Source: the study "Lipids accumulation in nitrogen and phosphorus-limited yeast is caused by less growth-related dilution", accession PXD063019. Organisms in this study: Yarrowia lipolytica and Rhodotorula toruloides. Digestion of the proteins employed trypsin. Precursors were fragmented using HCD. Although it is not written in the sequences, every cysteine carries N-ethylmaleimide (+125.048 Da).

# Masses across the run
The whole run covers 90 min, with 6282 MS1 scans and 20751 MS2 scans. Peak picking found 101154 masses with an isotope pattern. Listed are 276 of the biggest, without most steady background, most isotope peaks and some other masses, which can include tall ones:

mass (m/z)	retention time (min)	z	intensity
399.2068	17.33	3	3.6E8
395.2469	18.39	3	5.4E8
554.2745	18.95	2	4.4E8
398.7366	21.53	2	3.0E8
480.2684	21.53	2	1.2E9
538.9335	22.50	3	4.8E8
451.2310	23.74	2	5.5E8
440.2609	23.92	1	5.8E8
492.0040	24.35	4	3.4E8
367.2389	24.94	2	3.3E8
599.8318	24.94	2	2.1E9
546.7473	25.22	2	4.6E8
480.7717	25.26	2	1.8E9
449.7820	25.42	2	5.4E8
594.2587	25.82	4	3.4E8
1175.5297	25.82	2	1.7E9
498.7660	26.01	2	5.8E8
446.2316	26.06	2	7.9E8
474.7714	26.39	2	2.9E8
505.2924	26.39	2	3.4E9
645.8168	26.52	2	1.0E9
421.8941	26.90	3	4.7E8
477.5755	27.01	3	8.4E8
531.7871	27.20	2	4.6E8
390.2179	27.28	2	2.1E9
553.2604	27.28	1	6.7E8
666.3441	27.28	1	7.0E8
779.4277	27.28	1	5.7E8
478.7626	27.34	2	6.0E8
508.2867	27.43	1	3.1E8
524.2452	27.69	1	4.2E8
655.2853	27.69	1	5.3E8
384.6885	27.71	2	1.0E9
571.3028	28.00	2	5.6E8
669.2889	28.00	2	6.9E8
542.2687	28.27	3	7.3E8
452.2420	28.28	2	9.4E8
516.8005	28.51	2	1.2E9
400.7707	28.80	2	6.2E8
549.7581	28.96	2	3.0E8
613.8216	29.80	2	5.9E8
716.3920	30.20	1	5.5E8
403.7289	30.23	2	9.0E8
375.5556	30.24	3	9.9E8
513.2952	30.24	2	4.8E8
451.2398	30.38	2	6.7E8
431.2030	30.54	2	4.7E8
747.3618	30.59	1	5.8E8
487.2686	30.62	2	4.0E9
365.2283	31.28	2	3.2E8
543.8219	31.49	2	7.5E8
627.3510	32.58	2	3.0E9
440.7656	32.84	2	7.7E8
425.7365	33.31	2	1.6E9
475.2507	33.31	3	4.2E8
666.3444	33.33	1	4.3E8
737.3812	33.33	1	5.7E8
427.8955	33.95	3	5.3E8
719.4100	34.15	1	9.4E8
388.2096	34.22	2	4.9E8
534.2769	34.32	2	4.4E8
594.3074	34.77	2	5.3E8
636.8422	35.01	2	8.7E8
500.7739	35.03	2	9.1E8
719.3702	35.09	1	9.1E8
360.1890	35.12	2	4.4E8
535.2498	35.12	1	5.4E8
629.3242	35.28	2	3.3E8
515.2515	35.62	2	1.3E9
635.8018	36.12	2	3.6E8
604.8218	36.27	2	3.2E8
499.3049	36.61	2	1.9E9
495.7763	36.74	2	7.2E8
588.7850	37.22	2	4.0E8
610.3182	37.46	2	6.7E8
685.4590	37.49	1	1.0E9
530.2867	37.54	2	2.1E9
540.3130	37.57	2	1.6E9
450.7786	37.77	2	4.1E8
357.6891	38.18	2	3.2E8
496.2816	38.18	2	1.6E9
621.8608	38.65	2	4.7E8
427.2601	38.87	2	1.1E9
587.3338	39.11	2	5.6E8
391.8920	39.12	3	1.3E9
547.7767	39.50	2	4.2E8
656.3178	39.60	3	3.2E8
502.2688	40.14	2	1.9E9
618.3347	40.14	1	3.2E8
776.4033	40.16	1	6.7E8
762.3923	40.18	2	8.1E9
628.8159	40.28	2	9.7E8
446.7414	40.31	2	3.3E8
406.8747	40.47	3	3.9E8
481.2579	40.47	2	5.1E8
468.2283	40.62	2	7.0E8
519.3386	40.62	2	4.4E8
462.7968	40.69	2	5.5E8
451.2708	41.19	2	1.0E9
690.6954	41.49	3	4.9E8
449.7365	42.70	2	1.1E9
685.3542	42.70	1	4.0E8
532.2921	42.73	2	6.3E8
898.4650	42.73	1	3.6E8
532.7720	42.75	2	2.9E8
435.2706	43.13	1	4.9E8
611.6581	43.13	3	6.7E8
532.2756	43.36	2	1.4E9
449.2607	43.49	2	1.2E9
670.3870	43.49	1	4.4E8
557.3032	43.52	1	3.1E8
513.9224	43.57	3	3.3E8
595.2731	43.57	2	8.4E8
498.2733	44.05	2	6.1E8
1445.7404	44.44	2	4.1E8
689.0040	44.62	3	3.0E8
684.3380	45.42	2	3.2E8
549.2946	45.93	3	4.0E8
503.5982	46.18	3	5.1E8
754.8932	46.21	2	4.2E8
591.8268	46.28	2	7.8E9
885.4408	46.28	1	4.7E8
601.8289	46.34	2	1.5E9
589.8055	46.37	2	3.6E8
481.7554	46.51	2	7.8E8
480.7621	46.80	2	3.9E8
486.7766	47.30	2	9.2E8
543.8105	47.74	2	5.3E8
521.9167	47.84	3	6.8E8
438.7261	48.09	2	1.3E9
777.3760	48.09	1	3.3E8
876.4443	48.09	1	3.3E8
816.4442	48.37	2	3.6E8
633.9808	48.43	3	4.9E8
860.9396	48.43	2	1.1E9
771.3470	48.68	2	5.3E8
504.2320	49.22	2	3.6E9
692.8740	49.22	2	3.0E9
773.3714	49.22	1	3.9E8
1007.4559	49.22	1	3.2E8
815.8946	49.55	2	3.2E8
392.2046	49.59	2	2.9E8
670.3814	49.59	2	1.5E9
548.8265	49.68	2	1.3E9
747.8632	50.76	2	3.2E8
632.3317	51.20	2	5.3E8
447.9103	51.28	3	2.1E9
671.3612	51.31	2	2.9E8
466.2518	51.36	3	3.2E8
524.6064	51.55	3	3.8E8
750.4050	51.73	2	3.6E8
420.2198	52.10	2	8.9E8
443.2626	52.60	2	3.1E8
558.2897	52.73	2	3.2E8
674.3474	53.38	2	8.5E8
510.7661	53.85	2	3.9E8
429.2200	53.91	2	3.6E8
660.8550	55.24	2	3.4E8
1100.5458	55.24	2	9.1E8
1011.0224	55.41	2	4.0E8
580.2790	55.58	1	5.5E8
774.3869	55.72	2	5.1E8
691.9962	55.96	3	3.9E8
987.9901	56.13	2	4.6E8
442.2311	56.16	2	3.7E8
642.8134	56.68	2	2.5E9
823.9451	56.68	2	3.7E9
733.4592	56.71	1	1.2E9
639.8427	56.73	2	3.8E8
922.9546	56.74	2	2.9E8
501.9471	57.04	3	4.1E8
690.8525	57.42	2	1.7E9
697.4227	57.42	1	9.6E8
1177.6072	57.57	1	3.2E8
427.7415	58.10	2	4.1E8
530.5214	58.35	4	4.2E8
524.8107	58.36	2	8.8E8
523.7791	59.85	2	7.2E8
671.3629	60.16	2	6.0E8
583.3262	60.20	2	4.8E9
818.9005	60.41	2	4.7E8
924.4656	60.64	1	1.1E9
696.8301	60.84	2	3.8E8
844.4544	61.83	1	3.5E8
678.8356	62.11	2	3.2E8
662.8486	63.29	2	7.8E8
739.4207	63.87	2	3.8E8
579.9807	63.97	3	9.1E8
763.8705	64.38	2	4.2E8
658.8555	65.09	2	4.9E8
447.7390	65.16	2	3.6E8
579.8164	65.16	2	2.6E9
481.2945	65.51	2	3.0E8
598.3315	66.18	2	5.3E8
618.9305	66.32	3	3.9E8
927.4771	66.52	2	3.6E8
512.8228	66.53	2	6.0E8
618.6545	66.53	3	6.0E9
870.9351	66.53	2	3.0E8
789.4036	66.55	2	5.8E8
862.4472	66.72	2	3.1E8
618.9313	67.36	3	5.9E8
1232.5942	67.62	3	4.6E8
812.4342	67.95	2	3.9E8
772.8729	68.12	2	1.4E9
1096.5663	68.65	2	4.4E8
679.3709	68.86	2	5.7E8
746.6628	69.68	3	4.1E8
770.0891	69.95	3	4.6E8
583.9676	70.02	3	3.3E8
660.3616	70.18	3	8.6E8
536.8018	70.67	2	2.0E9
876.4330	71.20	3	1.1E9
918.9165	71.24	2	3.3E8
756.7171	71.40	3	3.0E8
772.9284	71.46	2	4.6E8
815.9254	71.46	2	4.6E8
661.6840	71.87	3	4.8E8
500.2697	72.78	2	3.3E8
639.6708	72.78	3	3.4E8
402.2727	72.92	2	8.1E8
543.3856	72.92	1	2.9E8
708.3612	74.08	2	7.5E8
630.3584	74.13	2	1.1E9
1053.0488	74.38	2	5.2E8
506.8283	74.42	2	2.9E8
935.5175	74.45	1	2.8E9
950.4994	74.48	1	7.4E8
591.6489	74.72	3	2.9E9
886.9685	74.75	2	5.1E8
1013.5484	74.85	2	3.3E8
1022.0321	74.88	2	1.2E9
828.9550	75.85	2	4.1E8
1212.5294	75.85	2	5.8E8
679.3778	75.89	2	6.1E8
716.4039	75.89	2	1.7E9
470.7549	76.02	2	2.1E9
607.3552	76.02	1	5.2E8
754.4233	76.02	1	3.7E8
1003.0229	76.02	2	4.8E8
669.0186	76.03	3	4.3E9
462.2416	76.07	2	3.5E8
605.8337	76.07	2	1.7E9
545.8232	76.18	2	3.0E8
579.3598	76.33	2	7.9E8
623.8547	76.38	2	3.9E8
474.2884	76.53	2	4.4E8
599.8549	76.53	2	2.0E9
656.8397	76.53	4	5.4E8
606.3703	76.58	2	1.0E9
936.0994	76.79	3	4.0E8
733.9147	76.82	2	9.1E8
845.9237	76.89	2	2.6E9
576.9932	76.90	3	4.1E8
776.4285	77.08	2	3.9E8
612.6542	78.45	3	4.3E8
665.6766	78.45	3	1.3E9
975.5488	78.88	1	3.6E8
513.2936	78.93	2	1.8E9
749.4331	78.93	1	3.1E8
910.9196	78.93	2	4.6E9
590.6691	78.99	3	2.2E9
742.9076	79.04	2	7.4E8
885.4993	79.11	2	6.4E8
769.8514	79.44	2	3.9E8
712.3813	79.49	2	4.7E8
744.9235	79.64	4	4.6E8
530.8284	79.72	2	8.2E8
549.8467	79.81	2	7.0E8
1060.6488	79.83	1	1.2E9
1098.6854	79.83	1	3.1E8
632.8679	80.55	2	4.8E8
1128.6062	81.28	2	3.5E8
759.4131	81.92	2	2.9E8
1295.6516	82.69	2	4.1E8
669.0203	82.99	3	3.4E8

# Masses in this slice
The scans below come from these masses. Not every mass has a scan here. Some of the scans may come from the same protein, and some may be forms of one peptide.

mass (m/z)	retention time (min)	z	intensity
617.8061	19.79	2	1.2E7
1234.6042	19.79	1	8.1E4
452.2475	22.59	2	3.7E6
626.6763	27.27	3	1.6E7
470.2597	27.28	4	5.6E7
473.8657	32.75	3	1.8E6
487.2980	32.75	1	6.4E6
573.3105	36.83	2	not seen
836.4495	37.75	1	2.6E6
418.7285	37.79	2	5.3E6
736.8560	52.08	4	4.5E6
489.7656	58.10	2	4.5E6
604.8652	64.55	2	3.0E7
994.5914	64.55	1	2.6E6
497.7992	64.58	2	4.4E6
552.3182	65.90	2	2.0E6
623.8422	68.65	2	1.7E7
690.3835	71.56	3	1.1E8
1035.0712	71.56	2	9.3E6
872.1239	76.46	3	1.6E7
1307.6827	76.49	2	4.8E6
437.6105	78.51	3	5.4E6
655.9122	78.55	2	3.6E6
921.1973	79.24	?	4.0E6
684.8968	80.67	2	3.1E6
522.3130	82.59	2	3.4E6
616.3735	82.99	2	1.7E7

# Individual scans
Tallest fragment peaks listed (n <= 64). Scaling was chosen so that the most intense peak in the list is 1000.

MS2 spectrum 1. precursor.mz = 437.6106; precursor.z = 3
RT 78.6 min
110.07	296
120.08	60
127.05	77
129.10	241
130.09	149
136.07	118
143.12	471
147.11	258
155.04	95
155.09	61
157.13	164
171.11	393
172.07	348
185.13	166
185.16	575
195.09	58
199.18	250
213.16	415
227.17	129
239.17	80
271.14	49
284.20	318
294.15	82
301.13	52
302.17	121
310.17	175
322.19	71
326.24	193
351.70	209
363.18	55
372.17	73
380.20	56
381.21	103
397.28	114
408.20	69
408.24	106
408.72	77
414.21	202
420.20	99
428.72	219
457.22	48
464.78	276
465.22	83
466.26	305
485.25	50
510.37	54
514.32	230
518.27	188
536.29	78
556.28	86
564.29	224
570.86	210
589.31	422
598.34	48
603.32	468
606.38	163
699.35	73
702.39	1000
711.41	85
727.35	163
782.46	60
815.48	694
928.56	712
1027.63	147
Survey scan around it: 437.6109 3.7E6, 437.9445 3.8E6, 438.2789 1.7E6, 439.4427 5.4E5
Rank 1: VALVLILAHYAK (99%)
From: 3-oxo-5-alpha-steroid 4-dehydrogenase-domain containing protein (AAT19DRAFT_16241, A0A2T0A633)
Peak assignments:
702.39 → y6
928.56 → y8
815.48 → y7
185.16 → internal LV-CO
143.12 → a2
589.31 → y5
213.16 → internal LV
171.11 → b2
284.20 → b3
110.07 → immonium H
464.78 → y8^2
147.11 → y1
199.18 → internal LI-CO
129.10 → y1-H2O
514.32 → y9^2
570.86 → y10^2
351.70 → y6^2
326.24 → internal LVL
518.27 → y4
185.13 → internal AL
157.13 → internal AL-CO
606.38 → y11^2
130.09 → y1-NH3
1027.63 → y9
227.17 → internal LI
136.07 → immonium Y
397.28 → internal ALVL
408.24 → y7^2
381.21 → y3
372.17 → internal AHY
322.19 → internal LAH
301.13 → internal HY
485.25 → internal LAHY

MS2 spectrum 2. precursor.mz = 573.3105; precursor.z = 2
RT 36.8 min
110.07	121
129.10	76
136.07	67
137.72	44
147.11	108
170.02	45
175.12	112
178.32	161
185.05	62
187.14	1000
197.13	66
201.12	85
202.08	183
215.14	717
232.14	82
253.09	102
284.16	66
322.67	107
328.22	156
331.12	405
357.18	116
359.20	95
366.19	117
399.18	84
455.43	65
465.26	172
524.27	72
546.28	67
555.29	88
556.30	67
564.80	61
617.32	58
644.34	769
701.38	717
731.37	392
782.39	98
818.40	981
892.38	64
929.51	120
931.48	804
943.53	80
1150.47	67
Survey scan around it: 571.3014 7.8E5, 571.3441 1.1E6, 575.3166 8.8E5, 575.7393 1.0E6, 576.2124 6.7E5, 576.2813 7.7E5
Rank 1: TLLSSPSTPSR (99%)
From: BY PROTMAP: gi|472582175|gb|EMS19871.1| endopolyphosphatase [Rhodosporidium toruloides NP11] gi|647399723|emb|CDR44681.1| RHTO0S09e07624g1_1 [Rhodosporidium toruloides] (FGENESH: predicted gene_11.32, A0A0K3CMH3)
Peak assignments:
187.14 → a2
818.40 → y8
931.48 → y9
644.34 → y6
215.14 → b2
731.37 → y7
328.22 → b3
366.19 → y7^2
357.18 → y7-H2O^2
175.12 → y1
322.67 → y6^2
359.20 → y3
201.12 → internal LS
197.13 → b2-H2O
564.80 → p-NH3^2

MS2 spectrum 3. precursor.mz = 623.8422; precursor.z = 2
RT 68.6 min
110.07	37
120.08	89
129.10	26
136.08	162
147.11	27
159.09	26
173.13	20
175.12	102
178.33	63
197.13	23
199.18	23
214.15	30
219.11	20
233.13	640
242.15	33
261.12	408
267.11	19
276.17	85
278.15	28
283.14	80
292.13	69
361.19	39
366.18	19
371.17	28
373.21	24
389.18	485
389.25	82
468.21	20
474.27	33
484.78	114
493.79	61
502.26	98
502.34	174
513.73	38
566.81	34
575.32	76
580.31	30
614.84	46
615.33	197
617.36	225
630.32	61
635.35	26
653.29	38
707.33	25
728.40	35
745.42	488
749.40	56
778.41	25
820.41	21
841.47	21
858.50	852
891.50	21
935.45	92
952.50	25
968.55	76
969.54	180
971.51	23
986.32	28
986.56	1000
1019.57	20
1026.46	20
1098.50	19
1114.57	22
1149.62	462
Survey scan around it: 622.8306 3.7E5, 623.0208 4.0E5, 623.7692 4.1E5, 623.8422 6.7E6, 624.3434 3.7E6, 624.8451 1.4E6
Rank 1: PYQLQDLLTR (99%)
From: CnHHK4 protein (AAT19DRAFT_11443, A0A2S9ZWT2)
Peak assignments:
986.56 → y8
858.50 → y7
233.13 → a2
745.42 → y6
389.18 → b3
1149.62 → y9
261.12 → b2
617.36 → y5
615.33 → p-NH3^2
969.54 → y8-NH3
502.34 → y4
136.08 → immonium Y
484.78 → y8-H2O^2
175.12 → y1
502.26 → b4
276.17 → y2
389.25 → y3
575.32 → y9^2
968.55 → y8-H2O
292.13 → internal YQ
493.79 → y8^2
630.32 → b5
614.84 → p-H2O^2
361.19 → a3
728.40 → y6-NH3
474.27 → a4
242.15 → internal QL
214.15 → internal QL-CO
371.17 → b3-H2O
373.21 → y6^2
971.51 → b8
841.47 → y7-NH3

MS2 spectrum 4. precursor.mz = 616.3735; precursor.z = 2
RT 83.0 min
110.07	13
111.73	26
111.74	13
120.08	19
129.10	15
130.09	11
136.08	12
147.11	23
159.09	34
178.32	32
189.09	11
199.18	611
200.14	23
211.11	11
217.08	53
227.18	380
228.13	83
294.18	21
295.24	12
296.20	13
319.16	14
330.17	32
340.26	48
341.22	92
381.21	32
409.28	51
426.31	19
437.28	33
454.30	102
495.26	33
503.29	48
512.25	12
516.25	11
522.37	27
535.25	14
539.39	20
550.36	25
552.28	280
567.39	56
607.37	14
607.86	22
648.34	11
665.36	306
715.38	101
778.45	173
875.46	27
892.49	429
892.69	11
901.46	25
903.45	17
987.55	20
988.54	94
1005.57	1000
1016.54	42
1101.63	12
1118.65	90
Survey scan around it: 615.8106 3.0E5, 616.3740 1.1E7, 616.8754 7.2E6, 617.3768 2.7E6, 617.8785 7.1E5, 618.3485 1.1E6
Rank 1: IILNLLGNSFK (99%)
From: CnHHK4 protein (AAT19DRAFT_11443, A0A2S9ZWT2)
Peak assignments:
1005.57 → y9
199.18 → a2
892.49 → y8
227.18 → b2
665.36 → y6
552.28 → y5
778.45 → y7
454.30 → b4
988.54 → y9-NH3
341.22 → internal ILN
1118.65 → y10
228.13 → internal LN
567.39 → b5
503.29 → y9^2
340.26 → b3
495.26 → y4
437.28 → b4-NH3
381.21 → y3
875.46 → y8-NH3
550.36 → b5-NH3
147.11 → y1
200.14 → internal LN-CO
607.86 → p-NH3^2
294.18 → y2
539.39 → a5
987.55 → y9-H2O
426.31 → a4
120.08 → immonium F
129.10 → y1-H2O
607.37 → p-H2O^2
535.25 → y5-NH3
1101.63 → y10-NH3
648.34 → y6-NH3
130.09 → y1-NH3

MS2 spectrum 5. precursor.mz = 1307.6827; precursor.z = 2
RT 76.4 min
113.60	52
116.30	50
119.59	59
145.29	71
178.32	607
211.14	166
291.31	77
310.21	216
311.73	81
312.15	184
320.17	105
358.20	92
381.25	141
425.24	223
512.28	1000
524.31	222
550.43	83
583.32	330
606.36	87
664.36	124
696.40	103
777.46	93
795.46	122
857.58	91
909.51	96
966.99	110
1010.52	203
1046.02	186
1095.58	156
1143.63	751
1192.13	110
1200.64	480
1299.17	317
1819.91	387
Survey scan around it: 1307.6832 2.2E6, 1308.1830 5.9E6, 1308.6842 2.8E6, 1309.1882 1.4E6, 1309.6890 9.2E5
Rank 1: DVPIVASIGNNDIYPHNVLAPGPNK (99%)
From: BY PROTMAP: gi|472582175|gb|EMS19871.1| endopolyphosphatase [Rhodosporidium toruloides NP11] gi|647399723|emb|CDR44681.1| RHTO0S09e07624g1_1 [Rhodosporidium toruloides] (FGENESH: predicted gene_11.32, A0A0K3CMH3)
Peak assignments:
512.28 → y5
1143.63 → y11
1200.64 → y23^2
1819.91 → b17
583.32 → y6
1299.17 → p-NH3^2
425.24 → b4
524.31 → b5
310.21 → internal VPI
1010.52 → y19^2
1046.02 → y20^2
312.15 → b3
211.14 → internal PI
1095.58 → y21^2
381.25 → internal PIVA
664.36 → b7-H2O
795.46 → b8
1192.13 → y23-NH3^2
966.99 → y18^2
696.40 → y7
909.51 → y9
777.46 → b8-H2O
358.20 → y3

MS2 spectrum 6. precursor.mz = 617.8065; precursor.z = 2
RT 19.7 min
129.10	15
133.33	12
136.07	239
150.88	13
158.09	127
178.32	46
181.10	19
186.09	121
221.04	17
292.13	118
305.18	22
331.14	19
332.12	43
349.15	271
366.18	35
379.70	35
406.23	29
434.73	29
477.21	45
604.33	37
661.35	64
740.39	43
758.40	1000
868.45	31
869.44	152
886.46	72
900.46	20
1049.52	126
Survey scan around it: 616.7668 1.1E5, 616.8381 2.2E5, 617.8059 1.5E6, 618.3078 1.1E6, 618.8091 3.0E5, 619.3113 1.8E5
Rank 1: NAYQPGPTTGTK (99%)
From: Protein kinase-like domain-containing protein (FGENESH: predicted gene_8.143, A0A0K3CIG7)
Peak assignments:
758.40 → y8
349.15 → b3
136.07 → immonium Y
869.44 → y9-NH3
158.09 → a2
1049.52 → y10
186.09 → b2
292.13 → internal YQ
886.46 → y9
661.35 → y7
477.21 → b4
332.12 → b3-NH3
740.39 → y8-H2O
604.33 → y6
379.70 → y8^2
868.45 → y9-H2O
434.73 → y9-H2O^2
406.23 → y4
305.18 → y3
331.14 → b3-H2O
129.10 → y1-H2O

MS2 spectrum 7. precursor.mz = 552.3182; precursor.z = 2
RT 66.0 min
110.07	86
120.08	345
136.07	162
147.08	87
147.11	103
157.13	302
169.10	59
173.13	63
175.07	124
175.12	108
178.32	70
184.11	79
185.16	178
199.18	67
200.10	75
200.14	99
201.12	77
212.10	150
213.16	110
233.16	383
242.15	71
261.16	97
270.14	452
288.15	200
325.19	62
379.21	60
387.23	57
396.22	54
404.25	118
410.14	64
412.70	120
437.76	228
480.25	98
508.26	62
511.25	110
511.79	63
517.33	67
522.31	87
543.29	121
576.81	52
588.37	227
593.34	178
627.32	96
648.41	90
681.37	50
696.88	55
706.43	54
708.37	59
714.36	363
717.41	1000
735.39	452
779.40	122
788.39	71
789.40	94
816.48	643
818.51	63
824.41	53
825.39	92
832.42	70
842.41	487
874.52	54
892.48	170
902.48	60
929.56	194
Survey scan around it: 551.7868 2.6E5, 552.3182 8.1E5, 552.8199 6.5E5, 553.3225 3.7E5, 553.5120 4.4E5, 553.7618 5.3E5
Rank 1: SSLVEAISGIK (99%)
From: P-loop containing nucleoside triphosphate hydrolase protein (AAT19DRAFT_14993, A0A2T0A9D6)
Peak assignments:
717.41 → y7
816.48 → y8
270.14 → b3-H2O
588.37 → y6
288.15 → b3
929.56 → y9
175.07 → b2
404.25 → y4
147.11 → y1
147.08 → a2
517.33 → y5
387.23 → b4

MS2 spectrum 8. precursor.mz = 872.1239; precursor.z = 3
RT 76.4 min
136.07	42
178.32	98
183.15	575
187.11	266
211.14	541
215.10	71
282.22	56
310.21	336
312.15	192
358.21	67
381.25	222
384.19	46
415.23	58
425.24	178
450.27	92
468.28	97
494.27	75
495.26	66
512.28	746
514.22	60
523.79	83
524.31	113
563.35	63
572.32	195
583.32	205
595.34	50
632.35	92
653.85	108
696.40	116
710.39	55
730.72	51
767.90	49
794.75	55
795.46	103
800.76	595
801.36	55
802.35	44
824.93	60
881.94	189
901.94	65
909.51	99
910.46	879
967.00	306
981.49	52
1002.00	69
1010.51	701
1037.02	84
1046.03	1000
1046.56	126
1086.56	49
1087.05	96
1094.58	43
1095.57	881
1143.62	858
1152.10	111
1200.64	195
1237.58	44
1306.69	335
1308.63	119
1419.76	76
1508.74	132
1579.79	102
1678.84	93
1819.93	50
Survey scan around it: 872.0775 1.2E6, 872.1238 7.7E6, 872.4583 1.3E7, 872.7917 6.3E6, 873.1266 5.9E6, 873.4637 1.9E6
Same neutral mass as scan 5, in a different charge state and at about the same time. Recurring here: that scan's y7, y9, y11, y18^2, y19^2, y20^2, y21^2 and y23^2.
Rank 1: DVPIVASIGNNDIYPHNVLAPGPNK (99%)
From: BY PROTMAP: gi|472582175|gb|EMS19871.1| endopolyphosphatase [Rhodosporidium toruloides NP11] gi|647399723|emb|CDR44681.1| RHTO0S09e07624g1_1 [Rhodosporidium toruloides] (FGENESH: predicted gene_11.32, A0A0K3CMH3)
Peak assignments:
1046.03 → y20^2
1095.57 → y21^2
910.46 → b17^2
1143.62 → y11
512.28 → y5
1010.51 → y19^2
800.76 → y23^3
183.15 → internal PI-CO
211.14 → internal PI
310.21 → internal VPI
1306.69 → y12
967.00 → y18^2
187.11 → a2
381.25 → internal PIVA
583.32 → y6
572.32 → y11^2
1200.64 → y23^2
312.15 → b3
881.94 → y16^2
425.24 → b4
696.40 → y7
524.31 → b5
1152.10 → y22^2
653.85 → y12^2
795.46 → b8
909.51 → y9
468.28 → internal PIVAS
1087.05 → y21-NH3^2
632.35 → internal PHNVLA
1037.02 → y20-H2O^2
523.79 → y10^2
1419.76 → y13
215.10 → b2
1002.00 → y19-NH3^2
358.21 → y3
495.26 → y5-NH3
901.94 → b17-NH3^2
824.93 → y15^2
415.23 → y4
710.39 → y13^2
595.34 → b6
767.90 → y14^2
1086.56 → y21-H2O^2
136.07 → immonium Y

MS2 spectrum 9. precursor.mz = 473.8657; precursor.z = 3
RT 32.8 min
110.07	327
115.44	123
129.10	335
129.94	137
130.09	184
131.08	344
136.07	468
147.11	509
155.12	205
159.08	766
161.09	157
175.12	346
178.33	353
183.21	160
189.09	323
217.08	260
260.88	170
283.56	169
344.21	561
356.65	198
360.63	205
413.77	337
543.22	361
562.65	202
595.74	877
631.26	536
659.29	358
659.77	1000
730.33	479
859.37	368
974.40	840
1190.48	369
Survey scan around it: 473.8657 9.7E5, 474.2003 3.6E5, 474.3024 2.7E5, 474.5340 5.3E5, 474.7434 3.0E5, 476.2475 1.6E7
Rank 1: TGASEDEACHFK (99%)
From: BY PROTMAP: gi|472582175|gb|EMS19871.1| endopolyphosphatase [Rhodosporidium toruloides NP11] gi|647399723|emb|CDR44681.1| RHTO0S09e07624g1_1 [Rhodosporidium toruloides] (FGENESH: predicted gene_11.32, A0A0K3CMH3)
Peak assignments:
659.77 → y11^2
595.74 → y9^2
974.40 → y7
159.08 → b2
631.26 → y10^2
147.11 → y1
730.33 → y5
1190.48 → y9
859.37 → y6
543.22 → y8-H2O^2
659.29 → y4
131.08 → a2
129.10 → y1-H2O
110.07 → immonium H
189.09 → internal SE-CO
217.08 → internal SE
130.09 → y1-NH3

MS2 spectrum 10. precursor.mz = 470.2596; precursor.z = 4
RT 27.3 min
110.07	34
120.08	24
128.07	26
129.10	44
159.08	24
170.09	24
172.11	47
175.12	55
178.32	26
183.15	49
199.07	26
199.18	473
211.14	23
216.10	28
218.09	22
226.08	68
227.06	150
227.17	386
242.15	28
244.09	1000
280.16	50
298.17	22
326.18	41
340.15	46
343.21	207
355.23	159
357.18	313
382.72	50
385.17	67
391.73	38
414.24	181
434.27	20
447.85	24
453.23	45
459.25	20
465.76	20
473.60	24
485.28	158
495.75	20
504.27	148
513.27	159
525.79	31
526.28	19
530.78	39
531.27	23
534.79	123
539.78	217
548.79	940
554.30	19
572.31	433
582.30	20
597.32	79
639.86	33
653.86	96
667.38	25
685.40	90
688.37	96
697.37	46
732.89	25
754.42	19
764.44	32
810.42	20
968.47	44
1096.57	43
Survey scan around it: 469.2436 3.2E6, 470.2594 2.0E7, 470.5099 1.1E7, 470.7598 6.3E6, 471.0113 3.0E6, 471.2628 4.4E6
Rank 1: KPSRPSTPSSAPLSAAPAR (99%)
From: BY PROTMAP: gi|342319280|gb|EGU11229.1| Serine/arginine repetitive matrix protein 2 [Rhodotorula glutinis ATCC 204091] (FGENESH: predicted gene_1.830, A0A0K3C5K5)
Peak assignments:
548.79 → b11^2
572.31 → y6
539.78 → b11-H2O^2
343.21 → y3
414.24 → y4
513.27 → b10^2
485.28 → y5
504.27 → b10-H2O^2
653.86 → b13^2
688.37 → b14-H2O^2
685.40 → y7
597.32 → b12^2
175.12 → y1
382.72 → y8-H2O^2
280.16 → internal PLS-H2O
183.15 → internal PL-CO
172.11 → y3^2
697.37 → b14^2
1096.57 → b11
326.18 → y3-NH3
391.73 → y8^2
764.44 → y8-H2O
732.89 → b15^2
667.38 → y7-H2O
159.08 → internal SA
211.14 → internal PL
298.17 → internal PLS
465.76 → p-H2O^4
554.30 → y6-H2O
754.42 → b7

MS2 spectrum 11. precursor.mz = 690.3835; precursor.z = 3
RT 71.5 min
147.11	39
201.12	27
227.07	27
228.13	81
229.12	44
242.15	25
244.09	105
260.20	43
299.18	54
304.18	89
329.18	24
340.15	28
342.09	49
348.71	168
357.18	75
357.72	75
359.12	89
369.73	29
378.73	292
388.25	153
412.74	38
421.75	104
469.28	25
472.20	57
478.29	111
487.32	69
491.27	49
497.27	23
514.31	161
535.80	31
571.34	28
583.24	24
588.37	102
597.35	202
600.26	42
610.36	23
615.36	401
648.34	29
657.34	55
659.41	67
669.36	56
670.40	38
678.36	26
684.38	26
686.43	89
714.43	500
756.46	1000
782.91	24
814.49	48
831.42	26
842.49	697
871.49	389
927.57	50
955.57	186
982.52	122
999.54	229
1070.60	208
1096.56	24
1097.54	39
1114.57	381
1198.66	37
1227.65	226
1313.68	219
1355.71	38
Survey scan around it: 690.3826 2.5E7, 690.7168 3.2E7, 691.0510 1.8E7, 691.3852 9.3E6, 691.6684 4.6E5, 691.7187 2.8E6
Rank 1: RFPLTVQLDQDPATVGALK (99%)
From: 3-oxo-5-alpha-steroid 4-dehydrogenase-domain containing protein (AAT19DRAFT_16241, A0A2T0A633)
Peak assignments:
756.46 → y8
842.49 → b7
714.43 → b6
615.36 → b5
871.49 → y9
1114.57 → y11
378.73 → y8^2
999.54 → y10
1227.65 → y12
1313.68 → b11
1070.60 → b9
597.35 → b5-H2O
955.57 → b8
348.71 → b6-H2O^2
514.31 → b4
388.25 → y4
982.52 → y10-NH3
478.29 → b8^2
244.09 → internal DQ
421.75 → b7^2
588.37 → y6
304.18 → b2
359.12 → internal DQD
686.43 → a6
228.13 → internal VQ
357.18 → internal QLD
357.72 → b6^2
487.32 → y5
659.41 → y7
472.20 → internal LDQD
669.36 → y13-H2O^2
657.34 → b11^2
299.18 → b5-H2O^2
927.57 → a8
491.27 → y10-H2O^2
814.49 → a7
229.12 → internal LD
260.20 → y2
1097.54 → y11-NH3
147.11 → y1
1355.71 → y13
412.74 → b7-H2O^2
1198.66 → b10
535.80 → b9^2
369.73 → y8-H2O^2
648.34 → b11-H2O^2
571.34 → y6-NH3
201.12 → internal TV
684.38 → p-H2O^3
678.36 → y13^2
469.28 → b8-H2O^2
242.15 → internal QL
329.18 → internal TVQ
782.91 → b14-H2O^2
1096.56 → y11-H2O
497.27 → internal PATVGA

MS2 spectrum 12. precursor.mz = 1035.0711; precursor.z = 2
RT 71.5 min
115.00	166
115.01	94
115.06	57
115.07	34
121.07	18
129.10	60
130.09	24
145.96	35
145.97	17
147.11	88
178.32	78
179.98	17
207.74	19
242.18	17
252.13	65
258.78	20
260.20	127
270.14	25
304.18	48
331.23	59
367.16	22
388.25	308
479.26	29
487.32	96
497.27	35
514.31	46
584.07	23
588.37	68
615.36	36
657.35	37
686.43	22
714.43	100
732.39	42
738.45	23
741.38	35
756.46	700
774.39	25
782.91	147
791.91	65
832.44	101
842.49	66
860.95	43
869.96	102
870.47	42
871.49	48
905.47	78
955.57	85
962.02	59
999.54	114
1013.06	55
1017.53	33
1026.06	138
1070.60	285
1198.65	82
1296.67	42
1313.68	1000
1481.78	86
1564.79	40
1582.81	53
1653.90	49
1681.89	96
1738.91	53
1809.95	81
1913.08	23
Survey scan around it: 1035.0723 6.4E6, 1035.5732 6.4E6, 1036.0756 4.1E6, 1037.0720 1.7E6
The same neutral mass as scan 11, in a different charge state and at about the same time. Shared peaks include scan 11's y1, y2, y4, y5, y6, y8, y9 and y10.
Rank 1: RFPLTVQLDQDPATVGALK (99%)
From: 3-oxo-5-alpha-steroid 4-dehydrogenase-domain containing protein (AAT19DRAFT_16241, A0A2T0A633)
Peak assignments:
1313.68 → b11
756.46 → y8
388.25 → y4
1070.60 → b9
782.91 → b14-H2O^2
1026.06 → p-H2O^2
260.20 → y2
999.54 → y10
869.96 → b16^2
832.44 → b15-H2O^2
714.43 → b6
487.32 → y5
1681.89 → b15
147.11 → y1
1481.78 → b13
955.57 → b8
1198.65 → b10
1809.95 → b17
905.47 → b17^2
588.37 → y6
842.49 → b7
791.91 → b14^2
252.13 → internal PAT-H2O
129.10 → y1-H2O
962.02 → b18^2
331.23 → y3
1582.81 → b14
1738.91 → b16
1653.90 → a15
304.18 → b2
871.49 → y9
514.31 → b4
860.95 → b16-H2O^2
1296.67 → b11-NH3
732.39 → b13-H2O^2
1564.79 → b14-H2O
657.35 → b11^2
615.36 → b5
741.38 → b13^2
497.27 → internal PATVGA
270.14 → internal PAT
130.09 → y1-NH3
738.45 → y8-H2O
686.43 → a6
242.18 → y2-H2O

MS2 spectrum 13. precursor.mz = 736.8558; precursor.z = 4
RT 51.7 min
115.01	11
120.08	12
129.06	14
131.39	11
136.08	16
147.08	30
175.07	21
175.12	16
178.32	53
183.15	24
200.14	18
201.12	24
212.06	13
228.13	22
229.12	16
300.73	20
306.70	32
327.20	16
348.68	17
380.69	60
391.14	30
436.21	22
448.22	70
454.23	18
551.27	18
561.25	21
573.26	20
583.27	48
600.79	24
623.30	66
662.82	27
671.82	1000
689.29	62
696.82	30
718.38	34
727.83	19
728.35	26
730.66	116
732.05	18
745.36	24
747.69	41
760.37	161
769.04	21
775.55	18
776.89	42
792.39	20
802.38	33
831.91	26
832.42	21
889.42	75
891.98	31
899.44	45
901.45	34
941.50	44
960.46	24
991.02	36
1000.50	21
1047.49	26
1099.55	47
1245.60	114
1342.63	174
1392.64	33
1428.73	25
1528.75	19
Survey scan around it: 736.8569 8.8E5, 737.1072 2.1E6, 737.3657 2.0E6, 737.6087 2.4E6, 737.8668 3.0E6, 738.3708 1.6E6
Rank 1: SSTDLSLPHNPDQPLPPTSAEPTYHSR (90%)
From: CnHHK4 protein (AAT19DRAFT_11443, A0A2S9ZWT2)
Peak assignments:
671.82 → y12^2
1342.63 → y12
760.37 → y6
1245.60 → y11
889.42 → y7
448.22 → y12^3
623.30 → y11^2
380.69 → y6^2
583.27 → internal PPTSAE
776.89 → y14^2
747.69 → y20^3
1392.64 → b13
696.82 → b13^2
391.14 → b4
147.08 → a2
662.82 → y12-H2O^2
1047.49 → y9
728.35 → y13^2
831.91 → y15-H2O^2
201.12 → internal LS
745.36 → b14^2
960.46 → y8
436.21 → y7-H2O^2
175.07 → b2
573.26 → b6-H2O
454.23 → internal DQPL
175.12 → y1
229.12 → internal DL
136.08 → immonium Y

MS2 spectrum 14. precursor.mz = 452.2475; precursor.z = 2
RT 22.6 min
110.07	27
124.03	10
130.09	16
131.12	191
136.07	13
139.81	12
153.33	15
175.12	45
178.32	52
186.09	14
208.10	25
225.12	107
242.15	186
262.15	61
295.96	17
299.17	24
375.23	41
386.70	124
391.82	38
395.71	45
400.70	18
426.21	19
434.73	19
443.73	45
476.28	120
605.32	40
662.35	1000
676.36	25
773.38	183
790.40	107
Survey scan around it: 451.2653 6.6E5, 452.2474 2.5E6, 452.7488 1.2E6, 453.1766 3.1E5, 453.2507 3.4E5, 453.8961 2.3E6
Rank 1: LQGETLSR (99%)
From: non-specific serine/threonine protein kinase (AAT19DRAFT_9009, A0A2T0AIV1)
Peak assignments:
662.35 → y6
242.15 → b2
773.38 → y7-NH3
386.70 → y7-H2O^2
476.28 → y4
790.40 → y7
225.12 → b2-NH3
262.15 → y2
175.12 → y1
443.73 → p-NH3^2
395.71 → y7^2
375.23 → y3
605.32 → y5
299.17 → b3
186.09 → internal QG

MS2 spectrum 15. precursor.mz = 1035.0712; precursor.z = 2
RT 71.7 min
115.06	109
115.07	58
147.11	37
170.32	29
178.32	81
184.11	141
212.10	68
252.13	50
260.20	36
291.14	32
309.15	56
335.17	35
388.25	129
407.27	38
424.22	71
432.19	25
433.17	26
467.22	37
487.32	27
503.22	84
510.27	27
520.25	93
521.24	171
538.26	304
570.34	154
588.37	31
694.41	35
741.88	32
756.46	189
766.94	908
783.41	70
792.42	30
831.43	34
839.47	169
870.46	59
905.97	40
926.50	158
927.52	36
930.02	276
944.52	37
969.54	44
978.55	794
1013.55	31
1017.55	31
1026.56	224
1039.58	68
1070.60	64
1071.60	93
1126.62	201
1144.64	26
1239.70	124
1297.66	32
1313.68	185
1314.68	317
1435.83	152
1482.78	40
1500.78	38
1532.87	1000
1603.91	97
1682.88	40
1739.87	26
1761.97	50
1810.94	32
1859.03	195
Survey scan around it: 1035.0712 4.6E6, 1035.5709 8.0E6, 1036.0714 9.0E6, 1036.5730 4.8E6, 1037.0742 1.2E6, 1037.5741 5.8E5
Same precursor as scan 12 and at about the same time. The peaks in common include that scan's b9, b11, y1, y2, y4, y5, y6 and y8.
Rank 1: RFPLTVQLDQDPATVGALK (90%)
From: 3-oxo-5-alpha-steroid 4-dehydrogenase-domain containing protein (AAT19DRAFT_16241, A0A2T0A633)
Peak assignments:
1026.56 → p-NH3^2
756.46 → y8
1313.68 → b11
388.25 → y4
783.41 → b14-NH3^2
1070.60 → b9
147.11 → y1
260.20 → y2
588.37 → y6
487.32 → y5

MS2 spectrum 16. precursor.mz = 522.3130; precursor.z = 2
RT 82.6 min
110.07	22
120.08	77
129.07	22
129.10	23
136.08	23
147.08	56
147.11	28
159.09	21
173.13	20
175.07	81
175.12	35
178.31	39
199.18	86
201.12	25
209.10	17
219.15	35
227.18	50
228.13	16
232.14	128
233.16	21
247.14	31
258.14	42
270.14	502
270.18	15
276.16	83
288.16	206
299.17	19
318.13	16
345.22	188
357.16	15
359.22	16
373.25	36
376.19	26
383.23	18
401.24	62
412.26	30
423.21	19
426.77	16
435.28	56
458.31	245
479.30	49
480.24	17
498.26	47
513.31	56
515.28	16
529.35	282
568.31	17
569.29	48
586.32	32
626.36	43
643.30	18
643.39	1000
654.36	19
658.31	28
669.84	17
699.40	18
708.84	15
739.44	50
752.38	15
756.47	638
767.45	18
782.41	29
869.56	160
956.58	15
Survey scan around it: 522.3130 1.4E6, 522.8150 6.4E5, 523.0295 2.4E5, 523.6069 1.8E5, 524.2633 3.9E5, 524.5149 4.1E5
Rank 1: SSLLNALLGR (99%)
From: Guanine nucleotide-binding protein-like 1 (AAT19DRAFT_14253, A0A2T0AB45)
Peak assignments:
643.39 → y6
756.47 → y7
270.14 → b3-H2O
529.35 → y5
458.31 → y4
288.16 → b3
345.22 → y3
869.56 → y8
232.14 → y2
199.18 → internal LL-CO
175.07 → b2
401.24 → b4
435.28 → y8^2
147.08 → a2
513.31 → p-H2O^2
739.44 → y7-NH3
227.18 → internal LL
569.29 → b6-NH3
498.26 → b5-NH3
626.36 → y6-NH3
373.25 → a4
175.12 → y1
586.32 → b6
412.26 → internal LLNA
201.12 → internal SL
173.13 → internal SL-CO
299.17 → internal LNA
699.40 → b7
383.23 → b4-H2O
568.31 → b6-H2O
228.13 → internal LN
426.77 → y8-NH3^2
515.28 → b5
956.58 → y9

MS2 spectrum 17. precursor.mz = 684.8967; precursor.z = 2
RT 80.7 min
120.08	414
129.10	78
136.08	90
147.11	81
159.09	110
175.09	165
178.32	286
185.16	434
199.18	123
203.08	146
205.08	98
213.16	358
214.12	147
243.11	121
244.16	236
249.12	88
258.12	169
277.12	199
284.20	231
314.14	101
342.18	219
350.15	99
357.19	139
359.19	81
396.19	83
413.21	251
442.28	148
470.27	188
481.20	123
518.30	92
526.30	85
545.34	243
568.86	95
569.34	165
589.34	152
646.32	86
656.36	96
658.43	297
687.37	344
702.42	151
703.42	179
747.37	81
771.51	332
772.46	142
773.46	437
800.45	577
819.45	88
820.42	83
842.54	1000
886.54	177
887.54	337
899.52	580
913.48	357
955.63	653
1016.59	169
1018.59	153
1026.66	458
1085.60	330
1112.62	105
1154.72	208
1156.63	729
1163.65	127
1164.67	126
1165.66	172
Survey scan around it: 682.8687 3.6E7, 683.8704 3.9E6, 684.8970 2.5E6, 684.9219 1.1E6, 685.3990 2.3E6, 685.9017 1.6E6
Rank 1: IVAWVLSLQDPK (99%)
From: Geranylgeranyl transferase type-2 subunit beta (FGENESH: predicted gene_5.270, A0A0K3CAV0)
Peak assignments:
1156.63 → y10
899.52 → y8
800.45 → y7
185.16 → a2
213.16 → b2
687.37 → y6
1085.60 → y9
244.16 → y2
284.20 → b3
470.27 → b4
569.34 → b5
442.28 → a4
357.19 → internal VAW
159.09 → immonium W
147.11 → y1
359.19 → y3
129.10 → y1-H2O

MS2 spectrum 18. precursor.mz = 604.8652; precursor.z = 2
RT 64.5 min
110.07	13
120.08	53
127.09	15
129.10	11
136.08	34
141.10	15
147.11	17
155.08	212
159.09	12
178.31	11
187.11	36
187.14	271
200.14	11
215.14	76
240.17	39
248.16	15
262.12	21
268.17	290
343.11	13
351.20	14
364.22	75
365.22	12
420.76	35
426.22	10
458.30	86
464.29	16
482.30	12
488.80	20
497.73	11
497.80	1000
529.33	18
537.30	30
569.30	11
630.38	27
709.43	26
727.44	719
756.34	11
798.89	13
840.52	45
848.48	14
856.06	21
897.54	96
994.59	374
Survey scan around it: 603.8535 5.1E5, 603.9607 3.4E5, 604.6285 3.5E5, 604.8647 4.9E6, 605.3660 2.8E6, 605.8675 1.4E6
Rank 1: TIPGLPTAPLTK (99%)
From: BY PROTMAP: gi|342319280|gb|EGU11229.1| Serine/arginine repetitive matrix protein 2 [Rhodotorula glutinis ATCC 204091] (FGENESH: predicted gene_1.830, A0A0K3C5K5)
Peak assignments:
497.80 → y10^2
727.44 → y7
994.59 → y10
268.17 → internal IPG
187.14 → a2
155.08 → internal PG
897.54 → y9
458.30 → y4
215.14 → b2
364.22 → y7^2
840.52 → y8
420.76 → y8^2
537.30 → internal PGLPTA
630.38 → y6
709.43 → y7-H2O
488.80 → y10-H2O^2
529.33 → y5
147.11 → y1
464.29 → b5-H2O
127.09 → internal PG-CO
248.16 → y2
848.48 → b9
351.20 → b4-H2O
482.30 → b5
365.22 → internal PGLP
129.10 → y1-H2O

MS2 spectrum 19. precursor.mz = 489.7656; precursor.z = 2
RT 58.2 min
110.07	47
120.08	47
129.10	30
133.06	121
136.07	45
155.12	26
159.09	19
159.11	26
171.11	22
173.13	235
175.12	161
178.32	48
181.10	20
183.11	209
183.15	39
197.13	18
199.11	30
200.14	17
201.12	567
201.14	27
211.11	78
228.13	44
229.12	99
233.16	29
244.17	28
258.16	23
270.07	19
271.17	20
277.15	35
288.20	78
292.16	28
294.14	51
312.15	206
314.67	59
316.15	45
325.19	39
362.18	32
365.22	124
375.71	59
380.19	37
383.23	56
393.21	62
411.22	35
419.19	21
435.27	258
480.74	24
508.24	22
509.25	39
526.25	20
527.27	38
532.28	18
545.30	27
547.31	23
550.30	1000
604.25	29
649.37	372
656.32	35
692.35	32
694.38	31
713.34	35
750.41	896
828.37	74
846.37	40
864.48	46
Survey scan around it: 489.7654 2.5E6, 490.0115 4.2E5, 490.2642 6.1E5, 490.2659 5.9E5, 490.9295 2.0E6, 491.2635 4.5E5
Rank 1: EVTVDFIR (99%)
From: Geranylgeranyl transferase type-2 subunit beta (FGENESH: predicted gene_5.270, A0A0K3CAV0)
Peak assignments:
550.30 → y4
750.41 → y6
201.12 → a2
649.37 → y5
435.27 → y3
312.15 → b3-H2O
175.12 → y1
229.12 → b2
211.11 → b2-H2O
288.20 → y2
375.71 → y6^2
120.08 → immonium F
316.15 → internal TVD
325.19 → y5^2
411.22 → b4-H2O
271.17 → y2-NH3
526.25 → b5-H2O
532.28 → y4-H2O

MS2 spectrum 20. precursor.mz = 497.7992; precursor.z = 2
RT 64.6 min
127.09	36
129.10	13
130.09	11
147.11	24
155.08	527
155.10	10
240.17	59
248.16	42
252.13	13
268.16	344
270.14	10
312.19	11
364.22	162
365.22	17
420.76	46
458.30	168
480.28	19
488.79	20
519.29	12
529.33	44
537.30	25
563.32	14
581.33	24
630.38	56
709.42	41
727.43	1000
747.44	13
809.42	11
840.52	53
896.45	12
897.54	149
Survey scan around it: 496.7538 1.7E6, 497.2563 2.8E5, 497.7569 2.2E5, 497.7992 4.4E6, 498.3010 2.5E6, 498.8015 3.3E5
Compared with scan 18, the neutral mass is about 214.13 Da lighter. The two peak together, so the shorter may have broken off the longer in the ion source. Shared peaks include scan 18's y4, y5, y6, y7, y7^2, y8, y8^2 and y9. Moved by the same mass: scan 18's b5 to 268.16 (b3 here).
Rank 1: PGLPTAPLTK (99%)
From: BY PROTMAP: gi|342319280|gb|EGU11229.1| Serine/arginine repetitive matrix protein 2 [Rhodotorula glutinis ATCC 204091] (FGENESH: predicted gene_1.830, A0A0K3C5K5)
Peak assignments:
727.43 → y7
155.08 → b2
268.16 → b3
458.30 → y4
364.22 → y7^2
897.54 → y9
240.17 → a3
630.38 → y6
840.52 → y8
420.76 → y8^2
529.33 → y5
248.16 → y2
709.42 → y7-H2O
127.09 → a2
537.30 → b6
147.11 → y1
581.33 → internal PTAPLT
488.79 → p-H2O^2
480.28 → internal PTAPL
365.22 → b4
129.10 → y1-H2O
747.44 → b8
252.13 → internal PTA-H2O
519.29 → b6-H2O
312.19 → internal LPT
130.09 → y1-NH3
270.14 → internal PTA

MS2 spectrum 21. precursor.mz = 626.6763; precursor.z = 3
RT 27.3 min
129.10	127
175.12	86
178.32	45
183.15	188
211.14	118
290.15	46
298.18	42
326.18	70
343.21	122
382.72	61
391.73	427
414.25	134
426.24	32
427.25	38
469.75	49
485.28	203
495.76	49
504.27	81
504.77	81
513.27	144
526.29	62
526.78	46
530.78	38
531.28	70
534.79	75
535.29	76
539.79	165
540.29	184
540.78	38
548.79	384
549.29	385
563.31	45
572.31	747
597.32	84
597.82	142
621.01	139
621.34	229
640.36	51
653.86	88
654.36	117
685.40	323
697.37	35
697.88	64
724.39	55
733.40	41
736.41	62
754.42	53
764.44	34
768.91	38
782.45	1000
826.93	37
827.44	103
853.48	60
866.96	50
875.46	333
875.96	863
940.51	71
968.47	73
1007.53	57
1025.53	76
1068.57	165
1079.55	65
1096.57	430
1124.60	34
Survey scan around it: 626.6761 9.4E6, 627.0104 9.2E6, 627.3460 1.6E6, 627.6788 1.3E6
Same neutral mass as scan 10, in a different charge state and at about the same time. Recurring here: that scan's b14^2, y1, y3, y4, y5, y6, y7 and y8^2.
Rank 1: KPSRPSTPSSAPLSAAPAR (99%)
From: BY PROTMAP: gi|342319280|gb|EGU11229.1| Serine/arginine repetitive matrix protein 2 [Rhodotorula glutinis ATCC 204091] (FGENESH: predicted gene_1.830, A0A0K3C5K5)
Peak assignments:
782.45 → y8
572.31 → y6
1096.57 → b11
391.73 → y8^2
549.29 → b11^2 13C
548.79 → b11^2
875.46 → y18^2
685.40 → y7
621.34 → p-NH3^3 13C
485.28 → y5
183.15 → internal PL-CO
540.29 → b11-H2O^2 13C
539.79 → b11-H2O^2
1068.57 → a11
513.27 → b10^2
621.01 → p-NH3^3
414.25 → y4
343.21 → y3
211.14 → internal PL
654.36 → b13^2 13C
653.86 → b13^2
175.12 → y1
597.32 → b12^2
504.77 → b10-H2O^2 13C
504.27 → b10-H2O^2
1025.53 → b10
940.51 → y10
326.18 → y3-NH3
1079.55 → b11-NH3
736.41 → b7-H2O
382.72 → y8-H2O^2
853.48 → y9
1007.53 → b10-H2O
754.42 → b7
866.96 → y18-NH3^2
469.75 → b9^2
298.18 → internal PLS
427.25 → y9^2
826.93 → y17^2
697.37 → b14^2
1124.60 → y12
764.44 → y8-H2O
426.24 → b8^2

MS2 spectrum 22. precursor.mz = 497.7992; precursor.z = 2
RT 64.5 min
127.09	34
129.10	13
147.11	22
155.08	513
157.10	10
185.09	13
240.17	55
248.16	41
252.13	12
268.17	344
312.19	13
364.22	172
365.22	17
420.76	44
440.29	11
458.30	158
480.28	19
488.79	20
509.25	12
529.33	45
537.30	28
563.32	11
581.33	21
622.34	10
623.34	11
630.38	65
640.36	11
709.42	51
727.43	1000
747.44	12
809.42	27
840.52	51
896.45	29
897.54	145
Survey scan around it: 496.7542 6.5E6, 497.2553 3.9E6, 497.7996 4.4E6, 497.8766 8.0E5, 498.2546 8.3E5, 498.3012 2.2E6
Same precursor as scan 20 and at about the same time. Recurring here: scan 20's y4, y5, y6, y7, y7^2, y8, y8^2 and y9.
Rank 1: PGLPTAPLTK (99%)
From: BY PROTMAP: gi|342319280|gb|EGU11229.1| Serine/arginine repetitive matrix protein 2 [Rhodotorula glutinis ATCC 204091] (FGENESH: predicted gene_1.830, A0A0K3C5K5)
Peak assignments:
727.43 → y7
155.08 → b2
268.17 → b3
364.22 → y7^2
458.30 → y4
897.54 → y9
630.38 → y6
240.17 → a3
840.52 → y8
709.42 → y7-H2O
529.33 → y5
420.76 → y8^2
248.16 → y2
127.09 → a2
537.30 → b6
147.11 → y1
581.33 → internal PTAPLT
488.79 → p-H2O^2
480.28 → internal PTAPL
365.22 → b4
312.19 → internal LPT
129.10 → y1-H2O
747.44 → b8
440.29 → y4-H2O

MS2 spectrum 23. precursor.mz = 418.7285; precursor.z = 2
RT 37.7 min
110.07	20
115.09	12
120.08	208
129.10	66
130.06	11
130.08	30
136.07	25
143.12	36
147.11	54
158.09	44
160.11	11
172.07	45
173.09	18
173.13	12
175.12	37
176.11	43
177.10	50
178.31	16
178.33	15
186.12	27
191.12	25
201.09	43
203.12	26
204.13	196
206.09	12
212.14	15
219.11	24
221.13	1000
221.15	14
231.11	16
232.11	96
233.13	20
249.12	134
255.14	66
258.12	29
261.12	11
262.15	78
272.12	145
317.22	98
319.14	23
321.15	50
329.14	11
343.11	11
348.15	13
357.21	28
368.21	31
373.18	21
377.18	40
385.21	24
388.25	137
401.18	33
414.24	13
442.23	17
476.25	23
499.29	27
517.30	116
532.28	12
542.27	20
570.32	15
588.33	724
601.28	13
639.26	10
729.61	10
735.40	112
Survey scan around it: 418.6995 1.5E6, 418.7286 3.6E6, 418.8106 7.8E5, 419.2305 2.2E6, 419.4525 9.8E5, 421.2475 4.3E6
Rank 1: TFAEALGK (99%)
From: Peptidase M20 dimerisation domain-containing protein (AAT19DRAFT_10210, A0A2T0A026)
Peak assignments:
221.13 → a2
588.33 → y6
120.08 → immonium F
204.13 → y2
272.12 → internal AEA
388.25 → y4
249.12 → b2
517.30 → y5
735.40 → y7
317.22 → y3
129.10 → y1-H2O
147.11 → y1
201.09 → internal AE
368.21 → y7^2
130.08 → y1-NH3
186.12 → y2-H2O
499.29 → y5-H2O
191.12 → internal FA-CO
219.11 → internal FA
385.21 → internal AEAL
173.09 → internal AE-CO
231.11 → b2-H2O
570.32 → y6-H2O
348.15 → internal FAE

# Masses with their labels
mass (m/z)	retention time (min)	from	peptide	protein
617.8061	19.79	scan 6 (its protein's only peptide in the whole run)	NAYQPGPTTGTK	Protein kinase-like domain-containing protein (A0A0K3CIG7) (rests on one peptide)
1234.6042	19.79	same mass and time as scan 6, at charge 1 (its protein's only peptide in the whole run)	NAYQPGPTTGTK	Protein kinase-like domain-containing protein (A0A0K3CIG7) (rests on one peptide)
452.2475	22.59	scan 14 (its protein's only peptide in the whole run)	LQGETLSR	non-specific serine/threonine protein kinase (A0A2T0AIV1) (rests on one peptide)
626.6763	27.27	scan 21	KPSRPSTPSSAPLSAAPAR	BY PROTMAP: gi|342319280|gb|EGU11229.1| Serine/arginine repetitive matrix protein 2 [Rhodotorula glutinis ATCC 204091] (A0A0K3C5K5)
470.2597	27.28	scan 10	KPSRPSTPSSAPLSAAPAR	BY PROTMAP: gi|342319280|gb|EGU11229.1| Serine/arginine repetitive matrix protein 2 [Rhodotorula glutinis ATCC 204091] (A0A0K3C5K5)
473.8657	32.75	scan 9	TGASEDEACHFK	BY PROTMAP: gi|472582175|gb|EMS19871.1| endopolyphosphatase [Rhodosporidium toruloides NP11] gi|647399723|emb|CDR44681.1| RHTO0S09e07624g1_1 [Rhodosporidium toruloides] (A0A0K3CMH3)
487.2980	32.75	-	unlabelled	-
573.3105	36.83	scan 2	TLLSSPSTPSR	BY PROTMAP: gi|472582175|gb|EMS19871.1| endopolyphosphatase [Rhodosporidium toruloides NP11] gi|647399723|emb|CDR44681.1| RHTO0S09e07624g1_1 [Rhodosporidium toruloides] (A0A0K3CMH3)
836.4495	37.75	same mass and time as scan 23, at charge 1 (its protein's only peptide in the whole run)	TFAEALGK	Peptidase M20 dimerisation domain-containing protein (A0A2T0A026) (rests on one peptide)
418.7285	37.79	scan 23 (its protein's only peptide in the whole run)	TFAEALGK	Peptidase M20 dimerisation domain-containing protein (A0A2T0A026) (rests on one peptide)
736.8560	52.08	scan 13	SSTDLSLPHNPDQPLPPTSAEPTYHSR	CnHHK4 protein (A0A2S9ZWT2)
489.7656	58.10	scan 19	EVTVDFIR	Geranylgeranyl transferase type-2 subunit beta (A0A0K3CAV0)
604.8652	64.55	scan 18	TIPGLPTAPLTK	BY PROTMAP: gi|342319280|gb|EGU11229.1| Serine/arginine repetitive matrix protein 2 [Rhodotorula glutinis ATCC 204091] (A0A0K3C5K5)
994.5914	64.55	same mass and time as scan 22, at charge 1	PGLPTAPLTK	BY PROTMAP: gi|342319280|gb|EGU11229.1| Serine/arginine repetitive matrix protein 2 [Rhodotorula glutinis ATCC 204091] (A0A0K3C5K5)
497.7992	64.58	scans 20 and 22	PGLPTAPLTK	BY PROTMAP: gi|342319280|gb|EGU11229.1| Serine/arginine repetitive matrix protein 2 [Rhodotorula glutinis ATCC 204091] (A0A0K3C5K5)
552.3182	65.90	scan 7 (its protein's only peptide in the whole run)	SSLVEAISGIK	P-loop containing nucleoside triphosphate hydrolase protein (A0A2T0A9D6) (rests on one peptide)
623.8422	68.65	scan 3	PYQLQDLLTR	CnHHK4 protein (A0A2S9ZWT2)
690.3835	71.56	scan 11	RFPLTVQLDQDPATVGALK	3-oxo-5-alpha-steroid 4-dehydrogenase-domain containing protein (A0A2T0A633)
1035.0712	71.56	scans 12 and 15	RFPLTVQLDQDPATVGALK	3-oxo-5-alpha-steroid 4-dehydrogenase-domain containing protein (A0A2T0A633)
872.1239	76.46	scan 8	DVPIVASIGNNDIYPHNVLAPGPNK	BY PROTMAP: gi|472582175|gb|EMS19871.1| endopolyphosphatase [Rhodosporidium toruloides NP11] gi|647399723|emb|CDR44681.1| RHTO0S09e07624g1_1 [Rhodosporidium toruloides] (A0A0K3CMH3)
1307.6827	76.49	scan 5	DVPIVASIGNNDIYPHNVLAPGPNK	BY PROTMAP: gi|472582175|gb|EMS19871.1| endopolyphosphatase [Rhodosporidium toruloides NP11] gi|647399723|emb|CDR44681.1| RHTO0S09e07624g1_1 [Rhodosporidium toruloides] (A0A0K3CMH3)
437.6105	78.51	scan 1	VALVLILAHYAK	3-oxo-5-alpha-steroid 4-dehydrogenase-domain containing protein (A0A2T0A633)
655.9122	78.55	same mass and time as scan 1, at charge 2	VALVLILAHYAK	3-oxo-5-alpha-steroid 4-dehydrogenase-domain containing protein (A0A2T0A633)
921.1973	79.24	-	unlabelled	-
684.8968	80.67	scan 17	IVAWVLSLQDPK	Geranylgeranyl transferase type-2 subunit beta (A0A0K3CAV0)
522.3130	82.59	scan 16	SSLLNALLGR	Guanine nucleotide-binding protein-like 1 (A0A2T0AB45)
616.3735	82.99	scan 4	IILNLLGNSFK	CnHHK4 protein (A0A2S9ZWT2)

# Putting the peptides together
- Scans 1, 11, 12 and 15: 2 peptides of 3-oxo-5-alpha-steroid 4-dehydrogenase-domain containing protein (AAT19DRAFT_16241, A0A2T0A633). These scans cover residues 35-53 and 144-155 of its 325 residues.
- Scans 2, 5, 8 and 9: 3 peptides of BY PROTMAP: gi|472582175|gb|EMS19871.1| endopolyphosphatase [Rhodosporidium toruloides NP11] gi|647399723|emb|CDR44681.1| RHTO0S09e07624g1_1 [Rhodosporidium toruloides] (FGENESH: predicted gene_11.32, A0A0K3CMH3). These scans cover residues 59-70, 194-218 and 644-654 of its 716 residues.
- Scans 3, 4 and 13: 3 peptides of CnHHK4 protein (AAT19DRAFT_11443, A0A2S9ZWT2). These scans cover residues 756-782, 1595-1605 and 2521-2530 of its 2546 residues.
- Scans 10, 18, 20, 21 and 22: 3 peptides of BY PROTMAP: gi|342319280|gb|EGU11229.1| Serine/arginine repetitive matrix protein 2 [Rhodotorula glutinis ATCC 204091] (FGENESH: predicted gene_1.830, A0A0K3C5K5). These scans cover residues 233-263 of its 350 residues.
- Scans 17 and 19: 2 peptides of Geranylgeranyl transferase type-2 subunit beta (FGENESH: predicted gene_5.270, A0A0K3CAV0). These scans cover residues 115-126 and 162-169 of its 324 residues.